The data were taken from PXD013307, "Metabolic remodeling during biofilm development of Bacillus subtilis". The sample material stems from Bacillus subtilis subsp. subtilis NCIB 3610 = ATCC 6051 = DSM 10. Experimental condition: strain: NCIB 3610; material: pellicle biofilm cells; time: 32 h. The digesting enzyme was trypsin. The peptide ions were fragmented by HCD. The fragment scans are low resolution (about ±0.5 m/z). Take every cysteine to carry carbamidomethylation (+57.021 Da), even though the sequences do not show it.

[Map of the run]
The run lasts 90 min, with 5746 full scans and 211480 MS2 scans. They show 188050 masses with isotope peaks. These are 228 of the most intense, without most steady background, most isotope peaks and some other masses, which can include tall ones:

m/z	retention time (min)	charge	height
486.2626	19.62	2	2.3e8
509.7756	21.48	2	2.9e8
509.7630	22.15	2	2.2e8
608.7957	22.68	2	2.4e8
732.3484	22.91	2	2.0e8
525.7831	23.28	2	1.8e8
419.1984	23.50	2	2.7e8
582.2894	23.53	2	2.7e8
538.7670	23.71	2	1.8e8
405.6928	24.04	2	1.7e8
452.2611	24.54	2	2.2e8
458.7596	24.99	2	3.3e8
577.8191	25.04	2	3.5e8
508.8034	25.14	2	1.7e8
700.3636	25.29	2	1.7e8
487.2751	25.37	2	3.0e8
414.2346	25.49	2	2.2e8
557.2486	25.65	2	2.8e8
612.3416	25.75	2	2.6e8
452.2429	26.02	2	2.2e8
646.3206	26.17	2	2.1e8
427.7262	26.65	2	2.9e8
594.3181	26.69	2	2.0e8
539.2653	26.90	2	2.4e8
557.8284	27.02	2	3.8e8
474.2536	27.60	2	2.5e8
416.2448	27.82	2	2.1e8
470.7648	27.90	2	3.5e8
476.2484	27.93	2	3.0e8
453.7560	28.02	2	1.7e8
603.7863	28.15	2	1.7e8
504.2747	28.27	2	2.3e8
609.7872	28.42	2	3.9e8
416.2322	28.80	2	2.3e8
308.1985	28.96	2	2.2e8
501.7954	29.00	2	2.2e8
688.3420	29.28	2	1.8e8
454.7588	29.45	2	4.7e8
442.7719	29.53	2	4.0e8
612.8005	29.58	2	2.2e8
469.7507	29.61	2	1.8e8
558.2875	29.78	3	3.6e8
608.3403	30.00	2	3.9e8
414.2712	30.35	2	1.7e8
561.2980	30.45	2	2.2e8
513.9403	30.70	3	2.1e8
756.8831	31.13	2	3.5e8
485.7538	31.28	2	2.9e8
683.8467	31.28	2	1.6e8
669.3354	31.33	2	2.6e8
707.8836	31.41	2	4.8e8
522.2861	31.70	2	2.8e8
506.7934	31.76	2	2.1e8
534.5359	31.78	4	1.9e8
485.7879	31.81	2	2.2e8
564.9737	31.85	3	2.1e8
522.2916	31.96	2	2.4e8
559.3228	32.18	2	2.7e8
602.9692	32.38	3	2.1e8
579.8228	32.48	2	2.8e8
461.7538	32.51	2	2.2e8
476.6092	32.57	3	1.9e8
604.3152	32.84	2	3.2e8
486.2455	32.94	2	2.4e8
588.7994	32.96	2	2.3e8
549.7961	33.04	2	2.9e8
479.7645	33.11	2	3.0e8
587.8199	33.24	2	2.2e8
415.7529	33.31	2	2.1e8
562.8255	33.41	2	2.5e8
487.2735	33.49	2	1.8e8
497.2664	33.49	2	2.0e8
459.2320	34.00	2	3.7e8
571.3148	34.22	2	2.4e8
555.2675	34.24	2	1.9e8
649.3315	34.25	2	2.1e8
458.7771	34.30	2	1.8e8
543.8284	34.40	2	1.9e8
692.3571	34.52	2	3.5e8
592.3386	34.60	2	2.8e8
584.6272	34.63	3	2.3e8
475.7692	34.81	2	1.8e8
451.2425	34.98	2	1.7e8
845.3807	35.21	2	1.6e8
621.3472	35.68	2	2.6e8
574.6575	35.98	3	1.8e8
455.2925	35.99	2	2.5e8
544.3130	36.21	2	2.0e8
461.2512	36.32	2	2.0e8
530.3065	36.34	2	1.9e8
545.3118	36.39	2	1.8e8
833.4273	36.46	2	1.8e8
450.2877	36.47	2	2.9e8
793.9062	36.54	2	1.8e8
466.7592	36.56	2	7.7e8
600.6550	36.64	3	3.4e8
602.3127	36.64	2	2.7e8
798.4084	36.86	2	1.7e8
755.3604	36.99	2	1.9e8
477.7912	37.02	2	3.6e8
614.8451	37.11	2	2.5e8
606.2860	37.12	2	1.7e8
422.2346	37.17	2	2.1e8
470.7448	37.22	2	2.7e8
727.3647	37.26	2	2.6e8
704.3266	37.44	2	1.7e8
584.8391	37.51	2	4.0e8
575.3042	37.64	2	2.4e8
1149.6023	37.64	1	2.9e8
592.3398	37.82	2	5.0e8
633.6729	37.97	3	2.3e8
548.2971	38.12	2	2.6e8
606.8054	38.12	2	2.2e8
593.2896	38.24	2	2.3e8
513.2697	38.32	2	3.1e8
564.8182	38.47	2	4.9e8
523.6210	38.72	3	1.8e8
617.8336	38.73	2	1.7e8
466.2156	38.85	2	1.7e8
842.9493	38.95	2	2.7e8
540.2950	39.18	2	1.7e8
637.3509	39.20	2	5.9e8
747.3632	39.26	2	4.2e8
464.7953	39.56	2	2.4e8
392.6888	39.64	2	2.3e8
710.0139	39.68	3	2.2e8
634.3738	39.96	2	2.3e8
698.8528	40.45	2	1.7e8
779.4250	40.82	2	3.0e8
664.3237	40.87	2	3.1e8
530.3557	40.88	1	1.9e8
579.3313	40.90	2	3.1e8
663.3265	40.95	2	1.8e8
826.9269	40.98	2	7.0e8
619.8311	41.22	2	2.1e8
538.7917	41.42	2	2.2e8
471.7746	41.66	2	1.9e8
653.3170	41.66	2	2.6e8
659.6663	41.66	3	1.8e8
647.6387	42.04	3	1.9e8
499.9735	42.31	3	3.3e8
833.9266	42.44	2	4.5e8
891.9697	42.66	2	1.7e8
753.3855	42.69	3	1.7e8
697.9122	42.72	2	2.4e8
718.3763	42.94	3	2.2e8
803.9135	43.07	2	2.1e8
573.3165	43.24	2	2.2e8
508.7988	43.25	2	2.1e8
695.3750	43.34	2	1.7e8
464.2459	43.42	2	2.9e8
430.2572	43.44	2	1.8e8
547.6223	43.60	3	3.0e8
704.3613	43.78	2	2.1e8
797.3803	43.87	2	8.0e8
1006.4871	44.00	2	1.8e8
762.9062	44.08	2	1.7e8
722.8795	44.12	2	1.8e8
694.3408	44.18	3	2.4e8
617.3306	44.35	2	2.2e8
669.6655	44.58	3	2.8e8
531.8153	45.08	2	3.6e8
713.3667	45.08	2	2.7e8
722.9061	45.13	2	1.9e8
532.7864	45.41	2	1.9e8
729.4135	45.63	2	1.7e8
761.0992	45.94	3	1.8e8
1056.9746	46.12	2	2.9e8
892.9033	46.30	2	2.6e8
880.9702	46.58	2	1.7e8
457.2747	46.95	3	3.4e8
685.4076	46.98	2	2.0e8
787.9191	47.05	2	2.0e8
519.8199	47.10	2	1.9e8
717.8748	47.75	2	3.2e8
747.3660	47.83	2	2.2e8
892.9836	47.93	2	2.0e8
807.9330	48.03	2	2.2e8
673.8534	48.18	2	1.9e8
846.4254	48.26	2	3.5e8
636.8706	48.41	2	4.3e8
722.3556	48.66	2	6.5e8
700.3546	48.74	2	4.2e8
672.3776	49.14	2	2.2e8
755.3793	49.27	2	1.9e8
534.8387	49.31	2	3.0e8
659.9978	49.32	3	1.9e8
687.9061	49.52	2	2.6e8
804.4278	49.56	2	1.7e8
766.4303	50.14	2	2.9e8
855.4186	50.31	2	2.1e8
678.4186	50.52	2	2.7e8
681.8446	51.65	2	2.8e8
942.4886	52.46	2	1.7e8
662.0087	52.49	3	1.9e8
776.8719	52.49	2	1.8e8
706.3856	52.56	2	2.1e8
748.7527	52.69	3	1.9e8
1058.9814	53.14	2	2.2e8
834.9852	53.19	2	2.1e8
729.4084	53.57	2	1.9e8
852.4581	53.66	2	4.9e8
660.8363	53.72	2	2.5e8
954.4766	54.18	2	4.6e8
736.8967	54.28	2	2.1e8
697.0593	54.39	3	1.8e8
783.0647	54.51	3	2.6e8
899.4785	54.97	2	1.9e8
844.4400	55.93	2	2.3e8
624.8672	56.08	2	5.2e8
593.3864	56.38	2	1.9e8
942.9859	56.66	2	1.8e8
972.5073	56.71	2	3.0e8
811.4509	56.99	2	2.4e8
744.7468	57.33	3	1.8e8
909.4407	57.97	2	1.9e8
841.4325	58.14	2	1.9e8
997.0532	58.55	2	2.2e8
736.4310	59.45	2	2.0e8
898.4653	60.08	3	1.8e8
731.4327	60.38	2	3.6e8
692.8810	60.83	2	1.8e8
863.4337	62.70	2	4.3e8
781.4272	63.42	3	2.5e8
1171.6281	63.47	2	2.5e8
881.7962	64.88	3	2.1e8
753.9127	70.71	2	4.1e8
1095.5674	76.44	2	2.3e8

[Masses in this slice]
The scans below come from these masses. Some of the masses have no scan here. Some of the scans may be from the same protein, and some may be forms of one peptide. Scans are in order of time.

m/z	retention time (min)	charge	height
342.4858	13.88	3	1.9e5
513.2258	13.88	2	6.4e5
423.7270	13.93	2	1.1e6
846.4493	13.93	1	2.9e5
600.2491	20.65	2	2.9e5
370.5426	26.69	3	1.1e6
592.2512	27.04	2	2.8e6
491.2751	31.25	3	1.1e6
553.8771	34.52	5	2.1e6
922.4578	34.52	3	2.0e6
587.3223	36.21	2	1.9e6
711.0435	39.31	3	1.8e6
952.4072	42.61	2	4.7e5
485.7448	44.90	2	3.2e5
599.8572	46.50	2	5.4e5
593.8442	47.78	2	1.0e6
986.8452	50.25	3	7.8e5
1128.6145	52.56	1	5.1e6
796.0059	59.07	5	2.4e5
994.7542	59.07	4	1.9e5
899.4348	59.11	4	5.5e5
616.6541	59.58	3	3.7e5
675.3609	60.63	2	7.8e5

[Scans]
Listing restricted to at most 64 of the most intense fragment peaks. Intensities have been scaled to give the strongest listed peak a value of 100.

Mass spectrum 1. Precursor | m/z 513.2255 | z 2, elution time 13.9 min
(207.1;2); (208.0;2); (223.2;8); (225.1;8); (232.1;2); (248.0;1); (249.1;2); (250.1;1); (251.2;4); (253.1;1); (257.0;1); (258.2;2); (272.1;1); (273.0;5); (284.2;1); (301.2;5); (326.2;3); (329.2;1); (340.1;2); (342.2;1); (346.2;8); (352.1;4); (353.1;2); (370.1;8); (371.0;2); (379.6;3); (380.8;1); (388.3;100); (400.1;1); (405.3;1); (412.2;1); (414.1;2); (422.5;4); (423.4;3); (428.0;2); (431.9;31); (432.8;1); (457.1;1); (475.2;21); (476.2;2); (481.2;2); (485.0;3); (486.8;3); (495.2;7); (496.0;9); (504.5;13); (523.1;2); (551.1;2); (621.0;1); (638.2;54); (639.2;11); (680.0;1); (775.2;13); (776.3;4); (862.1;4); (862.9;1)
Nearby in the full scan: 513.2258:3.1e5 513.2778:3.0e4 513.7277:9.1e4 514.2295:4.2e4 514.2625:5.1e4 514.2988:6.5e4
Ion assignments: 232.1: y2, 346.2: y3, 475.2: y4, 638.2: y5, 775.2: y6, 431.9: y7(2+), 251.2: b2, 370.1: b3-H2O, 223.2: a2, 388.3: b3 or y6(2+), 504.5: prec-H2O(2+), 371.0: b3-H2O iso1, 476.2: y4 iso1, 639.2: y5 iso1
What it could be:
1. YSHYENGR, probability 99%
Protein: HTH-type transcriptional regulator Xre (xre, P23789)

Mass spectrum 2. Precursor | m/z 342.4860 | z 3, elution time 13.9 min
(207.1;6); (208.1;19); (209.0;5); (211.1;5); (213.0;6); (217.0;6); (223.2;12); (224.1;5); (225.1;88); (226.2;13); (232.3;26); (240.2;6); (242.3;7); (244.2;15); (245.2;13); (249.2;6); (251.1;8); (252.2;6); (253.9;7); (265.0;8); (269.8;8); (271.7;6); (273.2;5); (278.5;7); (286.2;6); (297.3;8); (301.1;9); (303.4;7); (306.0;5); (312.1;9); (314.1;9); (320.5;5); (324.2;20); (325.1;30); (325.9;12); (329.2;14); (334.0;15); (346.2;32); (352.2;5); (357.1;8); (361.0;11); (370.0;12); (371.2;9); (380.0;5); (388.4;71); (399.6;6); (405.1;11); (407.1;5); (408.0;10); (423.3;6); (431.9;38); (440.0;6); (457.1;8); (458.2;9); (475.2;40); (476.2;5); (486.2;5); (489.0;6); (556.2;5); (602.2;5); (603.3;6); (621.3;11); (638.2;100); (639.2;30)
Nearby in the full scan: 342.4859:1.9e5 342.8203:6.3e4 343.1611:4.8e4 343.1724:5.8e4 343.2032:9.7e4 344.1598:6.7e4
The same neutral mass as scan 1, in a different charge state and at about the same time. Recurring here: that scan's b2, y2, y3, y4, y5 and y7(2+).
Ion assignments: 232.3: y2, 346.2: y3, 475.2: y4, 638.2: y5, 431.9: y7(2+), 251.1: b2, 329.2: y3-NH3, 223.2: a2, 388.4: y6(2+) or b3, 476.2: y4 iso1, 639.2: y5 iso1
What it could be:
1. YSHYENGR, probability 99%
Protein: HTH-type transcriptional regulator Xre (xre, P23789)

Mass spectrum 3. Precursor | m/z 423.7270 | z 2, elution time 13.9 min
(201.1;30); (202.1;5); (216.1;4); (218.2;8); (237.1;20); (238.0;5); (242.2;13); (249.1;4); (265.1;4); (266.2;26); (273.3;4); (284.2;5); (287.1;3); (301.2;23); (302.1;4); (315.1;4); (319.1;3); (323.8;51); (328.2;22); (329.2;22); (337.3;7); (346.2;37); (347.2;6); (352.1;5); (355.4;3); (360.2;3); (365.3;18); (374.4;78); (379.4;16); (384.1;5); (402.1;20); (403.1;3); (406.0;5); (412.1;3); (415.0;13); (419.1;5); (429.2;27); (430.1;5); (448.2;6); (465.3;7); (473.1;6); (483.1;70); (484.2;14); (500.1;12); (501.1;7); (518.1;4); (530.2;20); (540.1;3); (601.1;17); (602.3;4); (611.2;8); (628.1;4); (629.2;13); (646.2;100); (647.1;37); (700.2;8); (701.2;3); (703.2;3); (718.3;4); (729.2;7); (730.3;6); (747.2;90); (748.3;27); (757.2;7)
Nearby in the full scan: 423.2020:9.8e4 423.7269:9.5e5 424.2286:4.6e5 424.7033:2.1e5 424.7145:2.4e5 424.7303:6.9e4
Ion assignments: 218.2: y2, 346.2: y3, 483.1: y4, 646.2: y5, 323.8: y5(2+), 747.2: y6, 374.4: y6(2+), 201.1: b2, 629.2: b5, 700.2: b6, 328.2: y3-H2O, 329.2: y3-NH3, 729.2: y6-H2O, 611.2: b5-H2O, 473.1: a4, 242.2: y4(2+) or b4-H2O(2+), 484.2: y4 iso1, 647.1: y5 iso1, 701.2: b6 iso1, 748.3: y6 iso1
What it could be:
1. VTYHQAK, probability 99%
Protein: Uncharacterized protein YojF (yojF, O31858)

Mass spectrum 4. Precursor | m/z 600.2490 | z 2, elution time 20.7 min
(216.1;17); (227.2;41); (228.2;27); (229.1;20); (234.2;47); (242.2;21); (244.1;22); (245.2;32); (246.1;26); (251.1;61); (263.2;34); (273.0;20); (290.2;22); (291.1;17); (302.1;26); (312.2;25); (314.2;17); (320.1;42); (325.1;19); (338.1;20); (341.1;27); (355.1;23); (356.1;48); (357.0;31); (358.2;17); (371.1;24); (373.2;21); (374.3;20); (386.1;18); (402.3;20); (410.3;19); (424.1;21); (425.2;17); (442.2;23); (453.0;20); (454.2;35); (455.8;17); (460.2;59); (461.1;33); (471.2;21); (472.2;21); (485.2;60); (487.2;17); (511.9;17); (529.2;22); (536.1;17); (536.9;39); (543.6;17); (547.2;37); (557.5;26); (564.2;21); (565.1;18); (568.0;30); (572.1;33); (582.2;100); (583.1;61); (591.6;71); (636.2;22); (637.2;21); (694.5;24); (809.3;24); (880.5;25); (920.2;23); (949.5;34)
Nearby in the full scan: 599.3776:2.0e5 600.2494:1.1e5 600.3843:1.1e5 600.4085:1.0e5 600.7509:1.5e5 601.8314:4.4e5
Ion assignments: 234.2: y2, 460.2: y4, 547.2: y5, 694.5: y6, 809.3: y7, 263.2: b2, 216.1: y2-H2O, 442.2: y4-H2O, 245.2: b2-H2O, 373.2: b3-H2O, 636.2: b5-NH3, 591.6: prec-H2O(2+)
What it could be:
1. DM[Oxidation]QDFSPESK, probability 99%
Protein: HTH-type transcriptional regulator Xre (xre, P23789)

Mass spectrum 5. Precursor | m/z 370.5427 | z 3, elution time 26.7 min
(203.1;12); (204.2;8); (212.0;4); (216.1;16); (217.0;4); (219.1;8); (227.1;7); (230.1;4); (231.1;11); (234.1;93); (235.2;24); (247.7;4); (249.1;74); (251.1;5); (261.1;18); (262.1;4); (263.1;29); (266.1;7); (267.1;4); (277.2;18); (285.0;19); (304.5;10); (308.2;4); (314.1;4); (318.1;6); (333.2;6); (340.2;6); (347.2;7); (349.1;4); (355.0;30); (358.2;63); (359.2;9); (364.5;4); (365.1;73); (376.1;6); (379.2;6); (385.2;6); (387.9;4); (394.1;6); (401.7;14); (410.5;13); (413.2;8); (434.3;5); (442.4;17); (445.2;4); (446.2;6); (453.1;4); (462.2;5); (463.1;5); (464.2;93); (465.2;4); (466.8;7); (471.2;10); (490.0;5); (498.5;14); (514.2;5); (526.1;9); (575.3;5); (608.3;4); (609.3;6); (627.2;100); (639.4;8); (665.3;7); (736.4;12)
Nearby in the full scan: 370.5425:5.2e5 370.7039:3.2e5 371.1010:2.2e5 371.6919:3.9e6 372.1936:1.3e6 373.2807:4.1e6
Ion assignments: 261.1: y3, 358.2: y4, 471.2: y5, 608.3: y6, 304.5: y6(2+), 665.3: y7, 736.4: y8, 442.4: y9(2+), 227.1: b2, 445.2: b4, 639.4: b6, 359.2: y4 iso1
What it could be:
1. LLM[Oxidation]AGHLPGGK, probability 99%
Protein: Uncharacterized protein YojF (yojF, O31858)

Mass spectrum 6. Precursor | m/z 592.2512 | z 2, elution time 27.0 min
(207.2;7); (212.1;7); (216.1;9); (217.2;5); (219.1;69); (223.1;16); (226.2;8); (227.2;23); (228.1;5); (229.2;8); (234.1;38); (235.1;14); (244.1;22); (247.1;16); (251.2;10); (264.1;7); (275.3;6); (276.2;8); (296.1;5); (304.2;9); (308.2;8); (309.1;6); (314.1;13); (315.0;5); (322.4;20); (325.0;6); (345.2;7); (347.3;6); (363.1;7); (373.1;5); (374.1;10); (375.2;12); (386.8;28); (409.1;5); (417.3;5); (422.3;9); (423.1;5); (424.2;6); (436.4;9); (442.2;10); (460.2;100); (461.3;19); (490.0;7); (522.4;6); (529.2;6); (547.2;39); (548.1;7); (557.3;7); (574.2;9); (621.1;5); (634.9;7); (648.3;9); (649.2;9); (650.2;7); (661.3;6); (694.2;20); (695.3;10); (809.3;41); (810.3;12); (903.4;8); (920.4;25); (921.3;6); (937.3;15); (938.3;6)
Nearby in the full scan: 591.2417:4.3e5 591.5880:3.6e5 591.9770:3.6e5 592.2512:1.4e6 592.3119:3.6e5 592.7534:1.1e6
Compared with scan 4, this peptide measures about 16.00 Da lighter. Shared peaks include that scan's y2, y4, y5, y6 and y7. Shifted by that mass: scan 4's b2 to 247.1.
Ion assignments: 234.1: y2, 363.1: y3, 460.2: y4, 547.2: y5, 694.2: y6, 809.3: y7, 937.3: y8, 247.1: b2, 375.2: b3, 490.0: b4, 216.1: y2-H2O, 345.2: y3-H2O, 442.2: y4-H2O, 529.2: y5-H2O, 920.4: y8-NH3, 229.2: b2-H2O, 219.1: a2, 461.3: y4 iso1, 548.1: y5 iso1, 695.3: y6 iso1, 810.3: y7 iso1, 921.3: y8-NH3 iso1, 938.3: y8 iso1
What it could be:
1. DMQDFSPESK, probability 99%
Protein: HTH-type transcriptional regulator Xre (xre, P23789)

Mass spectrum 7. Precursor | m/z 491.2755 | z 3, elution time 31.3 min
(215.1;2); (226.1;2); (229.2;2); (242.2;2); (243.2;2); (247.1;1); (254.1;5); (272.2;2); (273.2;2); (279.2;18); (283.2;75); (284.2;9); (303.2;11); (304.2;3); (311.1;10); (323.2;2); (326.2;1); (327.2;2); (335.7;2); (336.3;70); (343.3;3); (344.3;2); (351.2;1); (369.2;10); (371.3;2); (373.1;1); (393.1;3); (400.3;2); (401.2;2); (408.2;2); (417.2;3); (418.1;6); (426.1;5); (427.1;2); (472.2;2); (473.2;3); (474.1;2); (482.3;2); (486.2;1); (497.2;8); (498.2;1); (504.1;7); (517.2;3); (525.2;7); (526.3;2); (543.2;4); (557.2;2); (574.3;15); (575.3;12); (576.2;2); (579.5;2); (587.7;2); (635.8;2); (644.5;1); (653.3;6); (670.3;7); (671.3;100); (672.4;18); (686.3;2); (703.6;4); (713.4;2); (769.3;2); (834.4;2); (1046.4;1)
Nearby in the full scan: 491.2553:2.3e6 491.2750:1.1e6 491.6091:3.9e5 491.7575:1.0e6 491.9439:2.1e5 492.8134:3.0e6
Ion assignments: 417.2: y3, 504.1: y4, 426.1: b4, 670.3: b6, 335.7: b6(2+), 769.3: b7, 686.3: y6-NH3, 343.3: y6-H2O(2+), 653.3: b6-NH3, 427.1: b4 iso1
What it could be:
1. AIIKEDVQASLER, probability 90%
Protein: Uncharacterized protein YojF (yojF, O31858)

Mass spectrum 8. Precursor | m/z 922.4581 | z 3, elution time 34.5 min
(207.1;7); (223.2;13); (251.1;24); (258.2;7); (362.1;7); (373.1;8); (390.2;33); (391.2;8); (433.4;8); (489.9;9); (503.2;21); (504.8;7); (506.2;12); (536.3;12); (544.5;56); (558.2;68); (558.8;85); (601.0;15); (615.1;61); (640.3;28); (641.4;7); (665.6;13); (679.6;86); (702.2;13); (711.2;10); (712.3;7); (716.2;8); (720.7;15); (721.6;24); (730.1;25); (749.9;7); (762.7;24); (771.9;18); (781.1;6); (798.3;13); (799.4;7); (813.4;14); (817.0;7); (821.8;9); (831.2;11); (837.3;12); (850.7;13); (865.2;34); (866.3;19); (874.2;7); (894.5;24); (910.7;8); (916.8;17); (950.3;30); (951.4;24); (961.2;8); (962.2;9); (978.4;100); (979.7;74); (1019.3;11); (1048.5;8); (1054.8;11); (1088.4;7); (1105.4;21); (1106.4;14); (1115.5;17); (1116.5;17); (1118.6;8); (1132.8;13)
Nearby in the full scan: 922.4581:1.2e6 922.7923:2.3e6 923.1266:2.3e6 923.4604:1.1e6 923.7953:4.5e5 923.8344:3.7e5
Ion assignments: 390.2: y3, 503.2: y4, 640.3: y5, 711.2: y6, 798.3: y7, 1048.5: y9, 1105.4: y10, 506.2: b4, 702.2: b6, 865.2: b7, 433.4: b7(2+), 978.4: b8, 489.9: b8(2+), 1115.5: b9, 558.2: b9(2+), 615.1: b10(2+), 730.1: b12(2+), 258.2: y2-H2O, 373.1: y3-NH3, 1088.4: y10-NH3, 817.0: y15-H2O(2+), 207.1: a2, 837.3: a7, 916.8: prec-H2O(3+), 391.2: y3 iso1, 641.4: y5 iso1, 799.4: y7 iso1, 866.3: b7 iso1, 1106.4: y10 iso1
What it could be:
1. YADRPVYIHLETTTGSYSAHLNEK, probability 99%
Protein: Uncharacterized protein YojF (yojF, O31858)

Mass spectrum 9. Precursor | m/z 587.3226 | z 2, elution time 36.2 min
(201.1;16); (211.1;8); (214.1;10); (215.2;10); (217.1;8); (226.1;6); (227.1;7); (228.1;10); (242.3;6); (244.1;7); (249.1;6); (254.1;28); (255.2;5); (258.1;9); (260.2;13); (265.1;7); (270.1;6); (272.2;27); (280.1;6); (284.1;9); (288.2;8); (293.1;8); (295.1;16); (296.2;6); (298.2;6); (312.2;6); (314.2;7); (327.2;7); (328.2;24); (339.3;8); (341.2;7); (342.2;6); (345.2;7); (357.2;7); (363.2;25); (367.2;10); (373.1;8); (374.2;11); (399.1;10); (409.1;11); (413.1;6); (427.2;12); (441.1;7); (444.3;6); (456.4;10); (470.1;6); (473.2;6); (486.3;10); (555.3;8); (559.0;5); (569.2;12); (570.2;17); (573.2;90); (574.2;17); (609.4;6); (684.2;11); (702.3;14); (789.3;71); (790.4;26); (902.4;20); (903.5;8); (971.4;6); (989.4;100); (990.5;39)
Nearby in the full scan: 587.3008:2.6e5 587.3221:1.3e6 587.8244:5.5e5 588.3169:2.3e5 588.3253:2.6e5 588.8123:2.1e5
Ion assignments: 363.2: y3, 573.2: y5, 702.3: y6, 789.3: y7, 902.4: y8, 989.4: y9, 272.2: b3, 258.1: y2-H2O, 345.2: y3-H2O, 555.3: y5-H2O, 971.4: y9-H2O, 254.1: b3-H2O, 367.2: b4-H2O, 244.1: a3, 357.2: a4, 444.3: a5, 574.2: y5 iso1, 790.4: y7 iso1, 903.5: y8 iso1, 990.5: y9 iso1
What it could be:
1. AISLSEPLSEK, probability 98%
Protein: Lon protease 2 (lon2, P42425)

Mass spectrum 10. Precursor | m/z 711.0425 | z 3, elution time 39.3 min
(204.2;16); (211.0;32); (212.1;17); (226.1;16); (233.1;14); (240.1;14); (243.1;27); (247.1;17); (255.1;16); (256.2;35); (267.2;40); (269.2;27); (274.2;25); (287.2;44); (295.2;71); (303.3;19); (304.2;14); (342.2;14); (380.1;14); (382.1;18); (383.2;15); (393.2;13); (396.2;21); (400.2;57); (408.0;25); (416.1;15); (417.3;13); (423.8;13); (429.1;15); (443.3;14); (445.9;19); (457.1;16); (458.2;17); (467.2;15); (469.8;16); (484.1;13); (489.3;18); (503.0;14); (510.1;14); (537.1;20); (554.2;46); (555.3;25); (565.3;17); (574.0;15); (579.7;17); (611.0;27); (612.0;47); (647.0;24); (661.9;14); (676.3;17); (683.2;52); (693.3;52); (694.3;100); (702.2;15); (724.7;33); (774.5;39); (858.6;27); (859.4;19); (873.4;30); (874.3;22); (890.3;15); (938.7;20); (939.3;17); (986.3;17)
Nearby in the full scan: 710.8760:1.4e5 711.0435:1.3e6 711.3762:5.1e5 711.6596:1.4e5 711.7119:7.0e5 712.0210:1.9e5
Ion assignments: 204.2: y2, 303.3: y3, 457.1: y5, 554.2: y6, 774.5: y8, 873.4: y9, 986.3: y10, 612.0: y12(2+), 724.7: y14(2+), 858.6: y17(2+), 938.7: y18(2+), 256.2: b3, 416.1: b4
What it could be:
1. AALCGPNPQHVIVYGPPGVGK, probability 99%
Protein: Lon protease 2 (lon2, P42425)

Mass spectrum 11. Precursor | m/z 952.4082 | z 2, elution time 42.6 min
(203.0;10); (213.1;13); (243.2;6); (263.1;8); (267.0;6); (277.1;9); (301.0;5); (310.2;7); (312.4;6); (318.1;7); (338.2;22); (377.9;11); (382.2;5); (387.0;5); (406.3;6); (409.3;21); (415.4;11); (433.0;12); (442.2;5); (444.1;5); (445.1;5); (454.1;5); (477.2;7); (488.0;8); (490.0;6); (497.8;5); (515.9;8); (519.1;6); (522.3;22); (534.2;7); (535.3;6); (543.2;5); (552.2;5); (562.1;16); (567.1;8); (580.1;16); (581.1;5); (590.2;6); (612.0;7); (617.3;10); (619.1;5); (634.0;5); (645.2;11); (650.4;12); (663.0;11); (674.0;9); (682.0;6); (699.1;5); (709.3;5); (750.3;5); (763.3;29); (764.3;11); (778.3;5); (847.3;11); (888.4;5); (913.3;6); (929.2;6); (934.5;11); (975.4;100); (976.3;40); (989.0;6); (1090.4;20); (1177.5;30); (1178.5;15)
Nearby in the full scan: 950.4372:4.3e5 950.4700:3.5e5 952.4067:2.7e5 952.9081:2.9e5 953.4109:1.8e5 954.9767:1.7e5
Ion assignments: 338.2: y2, 409.3: y3, 522.3: y4, 650.4: y5, 763.3: y6, 975.4: y8, 1090.4: y9, 1177.5: y10, 663.0: y11(2+), 203.0: b2, 318.1: b3, 433.0: b4, 580.1: b5, 929.2: b8, 562.1: b5-H2O, 709.3: b6-H2O, 552.2: a5, 699.1: a6, 581.1: b5 iso1, 764.3: y6 iso1, 976.3: y8 iso1, 1178.5: y10 iso1
What it could be:
1. SDDDM[Oxidation]FSDPDLQLAYR, probability 99%
Protein: HTH-type transcriptional regulator Xre (xre, P23789)

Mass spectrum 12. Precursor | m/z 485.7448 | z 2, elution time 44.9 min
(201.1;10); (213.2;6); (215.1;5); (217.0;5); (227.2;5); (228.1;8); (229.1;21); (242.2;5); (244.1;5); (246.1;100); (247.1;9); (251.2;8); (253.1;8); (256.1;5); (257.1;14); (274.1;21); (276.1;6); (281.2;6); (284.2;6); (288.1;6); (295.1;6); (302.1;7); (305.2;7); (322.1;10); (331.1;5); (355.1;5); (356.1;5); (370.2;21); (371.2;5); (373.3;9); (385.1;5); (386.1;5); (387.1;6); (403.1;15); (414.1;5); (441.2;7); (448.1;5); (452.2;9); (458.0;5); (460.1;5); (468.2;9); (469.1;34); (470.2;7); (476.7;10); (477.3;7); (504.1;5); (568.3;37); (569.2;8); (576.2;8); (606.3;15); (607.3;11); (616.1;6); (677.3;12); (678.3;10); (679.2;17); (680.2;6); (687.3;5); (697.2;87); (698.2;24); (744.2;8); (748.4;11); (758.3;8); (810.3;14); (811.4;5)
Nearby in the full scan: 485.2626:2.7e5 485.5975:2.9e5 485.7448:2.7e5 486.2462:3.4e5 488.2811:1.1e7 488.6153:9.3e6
Ion assignments: 322.1: y2, 469.1: y3, 568.3: y4, 697.2: y5, 810.3: y6, 274.1: b2, 403.1: b3, 305.2: y2-NH3, 452.2: y3-NH3, 256.1: b2-H2O, 385.1: b3-H2O, 246.1: a2, 476.7: prec-H2O(2+), 470.2: y3 iso1, 569.2: y4 iso1, 698.2: y5 iso1, 811.4: y6 iso1
What it could be:
1. CLEVFFR, probability 99%
Protein: Lon protease 2 (lon2, P42425)

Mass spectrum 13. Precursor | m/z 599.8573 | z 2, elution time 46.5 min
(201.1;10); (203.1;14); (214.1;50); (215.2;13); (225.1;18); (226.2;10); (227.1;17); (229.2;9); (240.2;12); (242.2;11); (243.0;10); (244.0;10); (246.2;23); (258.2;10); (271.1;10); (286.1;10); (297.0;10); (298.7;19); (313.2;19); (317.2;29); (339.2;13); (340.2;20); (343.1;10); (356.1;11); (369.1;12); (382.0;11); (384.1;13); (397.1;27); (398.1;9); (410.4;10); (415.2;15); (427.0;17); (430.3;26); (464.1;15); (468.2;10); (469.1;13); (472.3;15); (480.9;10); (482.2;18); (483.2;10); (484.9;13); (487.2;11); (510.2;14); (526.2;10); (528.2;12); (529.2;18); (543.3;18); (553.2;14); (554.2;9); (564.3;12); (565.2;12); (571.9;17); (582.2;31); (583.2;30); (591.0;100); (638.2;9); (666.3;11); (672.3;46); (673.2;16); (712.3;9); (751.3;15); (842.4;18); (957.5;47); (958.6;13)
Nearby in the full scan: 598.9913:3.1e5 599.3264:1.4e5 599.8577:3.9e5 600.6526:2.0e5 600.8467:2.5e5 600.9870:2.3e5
Ion assignments: 246.2: y2, 317.2: y3, 430.3: y4, 543.3: y5, 672.3: y6, 842.4: y8, 957.5: y9, 242.2: b2, 225.1: b2-NH3, 339.2: b3-H2O, 340.2: b3-NH3, 397.1: b4-NH3, 510.2: b5-NH3, 638.2: b6-H2O, 751.3: b7-H2O, 214.1: a2, 591.0: prec-H2O(2+), 398.1: b4-NH3 iso1, 673.2: y6 iso1, 958.6: y9 iso1
What it could be:
1. QIDGIEIIAVK, probability 99%
Protein: Lon protease 2 (lon2, P42425)

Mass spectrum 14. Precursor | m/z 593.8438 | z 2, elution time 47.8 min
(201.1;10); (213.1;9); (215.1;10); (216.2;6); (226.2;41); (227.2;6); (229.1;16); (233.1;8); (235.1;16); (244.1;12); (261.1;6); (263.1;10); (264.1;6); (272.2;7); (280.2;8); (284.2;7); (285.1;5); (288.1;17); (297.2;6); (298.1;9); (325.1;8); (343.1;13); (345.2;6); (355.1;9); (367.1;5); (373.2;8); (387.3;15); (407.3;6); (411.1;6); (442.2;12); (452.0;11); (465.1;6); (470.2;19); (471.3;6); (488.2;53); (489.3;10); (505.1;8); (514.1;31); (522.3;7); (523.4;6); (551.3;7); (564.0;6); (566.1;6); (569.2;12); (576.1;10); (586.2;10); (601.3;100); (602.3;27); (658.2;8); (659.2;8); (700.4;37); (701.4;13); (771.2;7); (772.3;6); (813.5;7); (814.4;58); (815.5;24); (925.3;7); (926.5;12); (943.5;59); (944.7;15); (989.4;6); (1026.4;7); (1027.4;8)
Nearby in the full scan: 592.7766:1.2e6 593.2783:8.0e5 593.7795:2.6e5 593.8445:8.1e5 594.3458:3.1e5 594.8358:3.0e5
Ion assignments: 288.1: y2, 387.3: y3, 488.2: y4, 601.3: y5, 700.4: y6, 814.4: y7, 943.5: y8, 244.1: b3, 373.2: b4, 586.2: b6, 470.2: y4-H2O, 926.5: y8-NH3, 226.2: b3-H2O, 355.1: b4-H2O, 569.2: b6-NH3, 345.2: a4, 471.3: y4-H2O iso1, 489.3: y4 iso1, 602.3: y5 iso1, 701.4: y6 iso1, 815.5: y7 iso1, 944.7: y8 iso1
What it could be:
1. GSVENVLTVLR, probability 99%
Protein: Lon protease 2 (lon2, P42425)

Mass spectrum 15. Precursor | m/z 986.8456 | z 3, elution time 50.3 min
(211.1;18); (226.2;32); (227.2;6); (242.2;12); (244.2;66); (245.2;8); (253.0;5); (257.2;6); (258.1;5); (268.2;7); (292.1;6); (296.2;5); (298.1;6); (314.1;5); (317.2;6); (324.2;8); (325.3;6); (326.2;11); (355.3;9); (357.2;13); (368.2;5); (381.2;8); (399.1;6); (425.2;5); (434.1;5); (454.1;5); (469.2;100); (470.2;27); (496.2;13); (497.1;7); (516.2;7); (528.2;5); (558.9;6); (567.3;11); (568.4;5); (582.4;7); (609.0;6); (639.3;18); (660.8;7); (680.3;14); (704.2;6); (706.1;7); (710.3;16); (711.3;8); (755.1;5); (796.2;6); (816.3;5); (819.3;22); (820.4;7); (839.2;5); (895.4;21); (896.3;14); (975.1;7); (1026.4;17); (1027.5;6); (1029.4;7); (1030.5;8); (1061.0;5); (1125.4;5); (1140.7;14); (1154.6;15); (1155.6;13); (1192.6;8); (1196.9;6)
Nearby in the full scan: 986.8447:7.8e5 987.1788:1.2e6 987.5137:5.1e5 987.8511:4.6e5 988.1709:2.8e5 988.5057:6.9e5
Ion assignments: 244.2: y2, 469.2: y4, 582.4: y5, 639.3: y6, 710.3: y7, 895.4: y9, 1026.4: y10, 1154.6: y12, 242.2: b3, 357.2: b4, 454.1: b5, 567.3: b6, 680.3: b7, 1061.0: b22(2+), 226.2: y2-H2O, 470.2: y4 iso1, 568.4: b6 iso1, 711.3: y7 iso1, 896.3: y9 iso1, 1027.5: y10 iso1, 1155.6: y12 iso1
What it could be:
1. GIADPLIGSVHDPIYQGAGAMGQAGIPQPK, probability 99%
Protein: Lon protease 2 (lon2, P42425)

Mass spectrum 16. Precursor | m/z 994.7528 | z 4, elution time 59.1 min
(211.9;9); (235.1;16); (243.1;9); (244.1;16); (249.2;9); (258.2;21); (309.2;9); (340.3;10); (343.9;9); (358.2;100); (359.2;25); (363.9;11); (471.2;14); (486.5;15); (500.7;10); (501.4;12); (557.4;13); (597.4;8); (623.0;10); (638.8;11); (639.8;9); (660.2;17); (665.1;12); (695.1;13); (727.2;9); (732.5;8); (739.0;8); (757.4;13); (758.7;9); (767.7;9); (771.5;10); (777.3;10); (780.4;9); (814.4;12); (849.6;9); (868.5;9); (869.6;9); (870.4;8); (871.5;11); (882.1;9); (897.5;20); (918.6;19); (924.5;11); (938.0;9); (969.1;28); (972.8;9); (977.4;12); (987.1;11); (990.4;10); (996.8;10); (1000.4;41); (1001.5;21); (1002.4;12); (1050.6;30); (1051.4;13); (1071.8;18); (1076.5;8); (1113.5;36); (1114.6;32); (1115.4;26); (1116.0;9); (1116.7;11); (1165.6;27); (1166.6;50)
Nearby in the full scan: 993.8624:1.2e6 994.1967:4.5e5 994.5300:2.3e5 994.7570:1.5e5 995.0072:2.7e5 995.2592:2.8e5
Relative to scan 5, the neutral mass is about 2866.38 Da heavier. The peaks in common include that scan's y4, y5 and y7.
Ion assignments: 358.2: y4, 471.2: y5, 665.1: y7, 918.6: y17(2+), 969.1: y18(2+), 1050.6: y19(2+), 1165.6: y21(2+), 757.4: b7, 814.4: b8, 1000.4: b9, 500.7: b9(2+), 1113.5: b10, 557.4: b10(2+), 638.8: b11(2+), 739.0: b13(2+), 243.1: y3-H2O, 244.1: y3-NH3, 990.4: prec-H2O(4+), 359.2: y4 iso1, 1001.5: b9 iso1, 1114.6: b10 iso1
What it could be:
1. VGLKTEEGWIYAEGLTEYTVDEENRLLMAGHLPGGK, probability 90%
Protein: Uncharacterized protein YojF (yojF, O31858)

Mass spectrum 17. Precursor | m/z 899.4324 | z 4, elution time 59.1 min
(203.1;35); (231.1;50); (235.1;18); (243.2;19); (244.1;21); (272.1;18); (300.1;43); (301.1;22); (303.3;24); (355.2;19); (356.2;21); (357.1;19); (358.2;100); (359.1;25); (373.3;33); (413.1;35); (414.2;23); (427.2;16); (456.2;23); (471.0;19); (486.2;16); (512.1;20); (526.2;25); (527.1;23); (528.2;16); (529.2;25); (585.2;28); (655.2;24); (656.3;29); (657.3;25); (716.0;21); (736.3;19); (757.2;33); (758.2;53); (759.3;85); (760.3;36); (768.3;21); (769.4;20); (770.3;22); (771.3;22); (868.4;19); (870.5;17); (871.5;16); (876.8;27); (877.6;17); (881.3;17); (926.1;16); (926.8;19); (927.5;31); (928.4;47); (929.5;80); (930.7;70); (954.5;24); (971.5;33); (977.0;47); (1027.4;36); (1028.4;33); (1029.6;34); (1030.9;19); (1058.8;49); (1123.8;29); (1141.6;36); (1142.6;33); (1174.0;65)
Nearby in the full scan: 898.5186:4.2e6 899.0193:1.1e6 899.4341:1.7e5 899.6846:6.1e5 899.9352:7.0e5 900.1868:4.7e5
Compared with scan 5, the neutral mass is about 2485.09 Da heavier. Recurring here: scan 5's y4, y5 and y8.
Ion assignments: 358.2: y4, 471.0: y5, 736.3: y8, 926.8: y17(2+), 977.0: y18(2+), 1058.8: y19(2+), 1174.0: y21(2+), 231.1: b2, 243.2: y3-H2O, 244.1: y3-NH3, 203.1: a2, 585.2: b5-H2O or y16(3+), 359.1: y4 iso1
What it could be:
1. TEEGWIYAEGLTEYTVDEENRLLM[Oxidation]AGHLPGGK, probability 90%
Protein: Uncharacterized protein YojF (yojF, O31858)

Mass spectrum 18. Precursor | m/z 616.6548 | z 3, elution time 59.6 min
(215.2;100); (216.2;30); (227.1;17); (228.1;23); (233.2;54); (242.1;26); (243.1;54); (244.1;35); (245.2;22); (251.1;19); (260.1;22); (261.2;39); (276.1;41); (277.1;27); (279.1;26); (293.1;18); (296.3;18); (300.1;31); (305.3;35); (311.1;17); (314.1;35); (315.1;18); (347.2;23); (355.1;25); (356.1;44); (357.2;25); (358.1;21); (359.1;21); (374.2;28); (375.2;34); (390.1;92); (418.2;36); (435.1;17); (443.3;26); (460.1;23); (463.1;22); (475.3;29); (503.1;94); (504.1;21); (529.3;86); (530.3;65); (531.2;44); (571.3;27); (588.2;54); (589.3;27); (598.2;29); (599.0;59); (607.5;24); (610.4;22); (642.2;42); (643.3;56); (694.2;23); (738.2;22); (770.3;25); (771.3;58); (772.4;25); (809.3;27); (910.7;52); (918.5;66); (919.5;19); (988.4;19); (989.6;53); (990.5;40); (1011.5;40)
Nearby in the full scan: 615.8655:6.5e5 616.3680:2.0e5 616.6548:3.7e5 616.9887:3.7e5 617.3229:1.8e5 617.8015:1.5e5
Ion assignments: 305.3: y3, 418.2: y4, 694.2: y6, 809.3: y7, 1011.5: y9, 300.1: b3, 463.1: b4, 610.4: b5, 738.2: b6
What it could be:
1. LADYFQVTTDYLLTGK, probability 90%
Protein: HTH-type transcriptional regulator Xre (xre, P23789)

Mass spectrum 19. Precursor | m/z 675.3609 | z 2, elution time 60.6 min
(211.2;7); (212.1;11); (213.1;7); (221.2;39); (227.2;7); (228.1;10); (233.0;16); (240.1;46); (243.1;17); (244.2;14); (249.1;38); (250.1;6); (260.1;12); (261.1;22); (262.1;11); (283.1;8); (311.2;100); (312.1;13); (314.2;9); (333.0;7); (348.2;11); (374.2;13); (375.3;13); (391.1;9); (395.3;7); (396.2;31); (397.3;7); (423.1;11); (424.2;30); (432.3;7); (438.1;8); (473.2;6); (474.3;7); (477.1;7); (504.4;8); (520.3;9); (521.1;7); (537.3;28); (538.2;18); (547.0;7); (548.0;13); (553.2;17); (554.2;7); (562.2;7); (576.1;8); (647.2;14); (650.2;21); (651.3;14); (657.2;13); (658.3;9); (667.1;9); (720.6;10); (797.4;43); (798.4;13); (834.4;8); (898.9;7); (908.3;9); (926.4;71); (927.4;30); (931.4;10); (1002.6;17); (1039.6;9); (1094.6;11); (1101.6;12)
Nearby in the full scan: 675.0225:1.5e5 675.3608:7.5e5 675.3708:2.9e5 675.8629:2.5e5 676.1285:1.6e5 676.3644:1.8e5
Ion assignments: 260.1: y2, 423.1: y3, 537.3: y4, 650.2: y5, 797.4: y6, 926.4: y7, 1039.6: y8, 240.1: b2, 311.2: b3, 424.2: b4, 553.2: b5, 243.1: y2-NH3, 212.1: a2, 283.1: a3, 396.2: a4, 520.3: y4-NH3 or y8(2+), 554.2: b5 iso1, 798.4: y6 iso1
What it could be:
1. [Gln->pyro-Glu]-QQAIEFINYLK, probability 99%
Protein: HTH-type transcriptional regulator Xre (xre, P23789)

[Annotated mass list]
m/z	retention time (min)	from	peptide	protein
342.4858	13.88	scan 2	YSHYENGR	xre
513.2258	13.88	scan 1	YSHYENGR	xre
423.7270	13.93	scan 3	VTYHQAK	yojF
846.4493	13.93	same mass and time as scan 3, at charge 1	VTYHQAK	yojF
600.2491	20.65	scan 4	DM[Oxidation]QDFSPESK	xre
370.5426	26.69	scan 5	LLM[Oxidation]AGHLPGGK	yojF
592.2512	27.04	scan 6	DMQDFSPESK	xre
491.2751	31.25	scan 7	AIIKEDVQASLER	yojF
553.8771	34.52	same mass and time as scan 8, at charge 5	YADRPVYIHLETTTGSYSAHLNEK	yojF
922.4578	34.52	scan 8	YADRPVYIHLETTTGSYSAHLNEK	yojF
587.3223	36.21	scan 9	AISLSEPLSEK	lon2
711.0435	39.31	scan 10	AALCGPNPQHVIVYGPPGVGK	lon2
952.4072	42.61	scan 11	SDDDM[Oxidation]FSDPDLQLAYR	xre
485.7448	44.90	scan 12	CLEVFFR	lon2
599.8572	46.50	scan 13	QIDGIEIIAVK	lon2
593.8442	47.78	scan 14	GSVENVLTVLR	lon2
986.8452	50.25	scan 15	GIADPLIGSVHDPIYQGAGAMGQAGIPQPK	lon2
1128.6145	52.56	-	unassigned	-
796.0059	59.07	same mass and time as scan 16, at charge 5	VGLKTEEGWIYAEGLTEYTVDEENRLLMAGHLPGGK	yojF
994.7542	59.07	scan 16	VGLKTEEGWIYAEGLTEYTVDEENRLLMAGHLPGGK	yojF
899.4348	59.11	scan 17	TEEGWIYAEGLTEYTVDEENRLLM[Oxidation]AGHLPGGK	yojF
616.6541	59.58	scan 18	LADYFQVTTDYLLTGK	xre
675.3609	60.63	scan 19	[Gln->pyro-Glu]-QQAIEFINYLK	xre

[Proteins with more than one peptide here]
- Scans 1, 2, 4, 6, 11, 18 and 19: 5 peptides of HTH-type transcriptional regulator Xre (xre, P23789). These scans cover residues 29-36, 47-62 and 66-102 of its 113 residues.
- Scans 3, 5, 7, 8, 16 and 17: 6 peptides of Uncharacterized protein YojF (yojF, O31858). These scans cover residues 3-39, 52-58 and 67-102 of its 116 residues.
- Scans 9, 10, 12, 13, 14 and 15: 6 peptides of Lon protease 2 (lon2, P42425). These scans cover residues 52-62, 83-103, 142-171, 259-265, 410-420 and 513-523 of its 552 residues.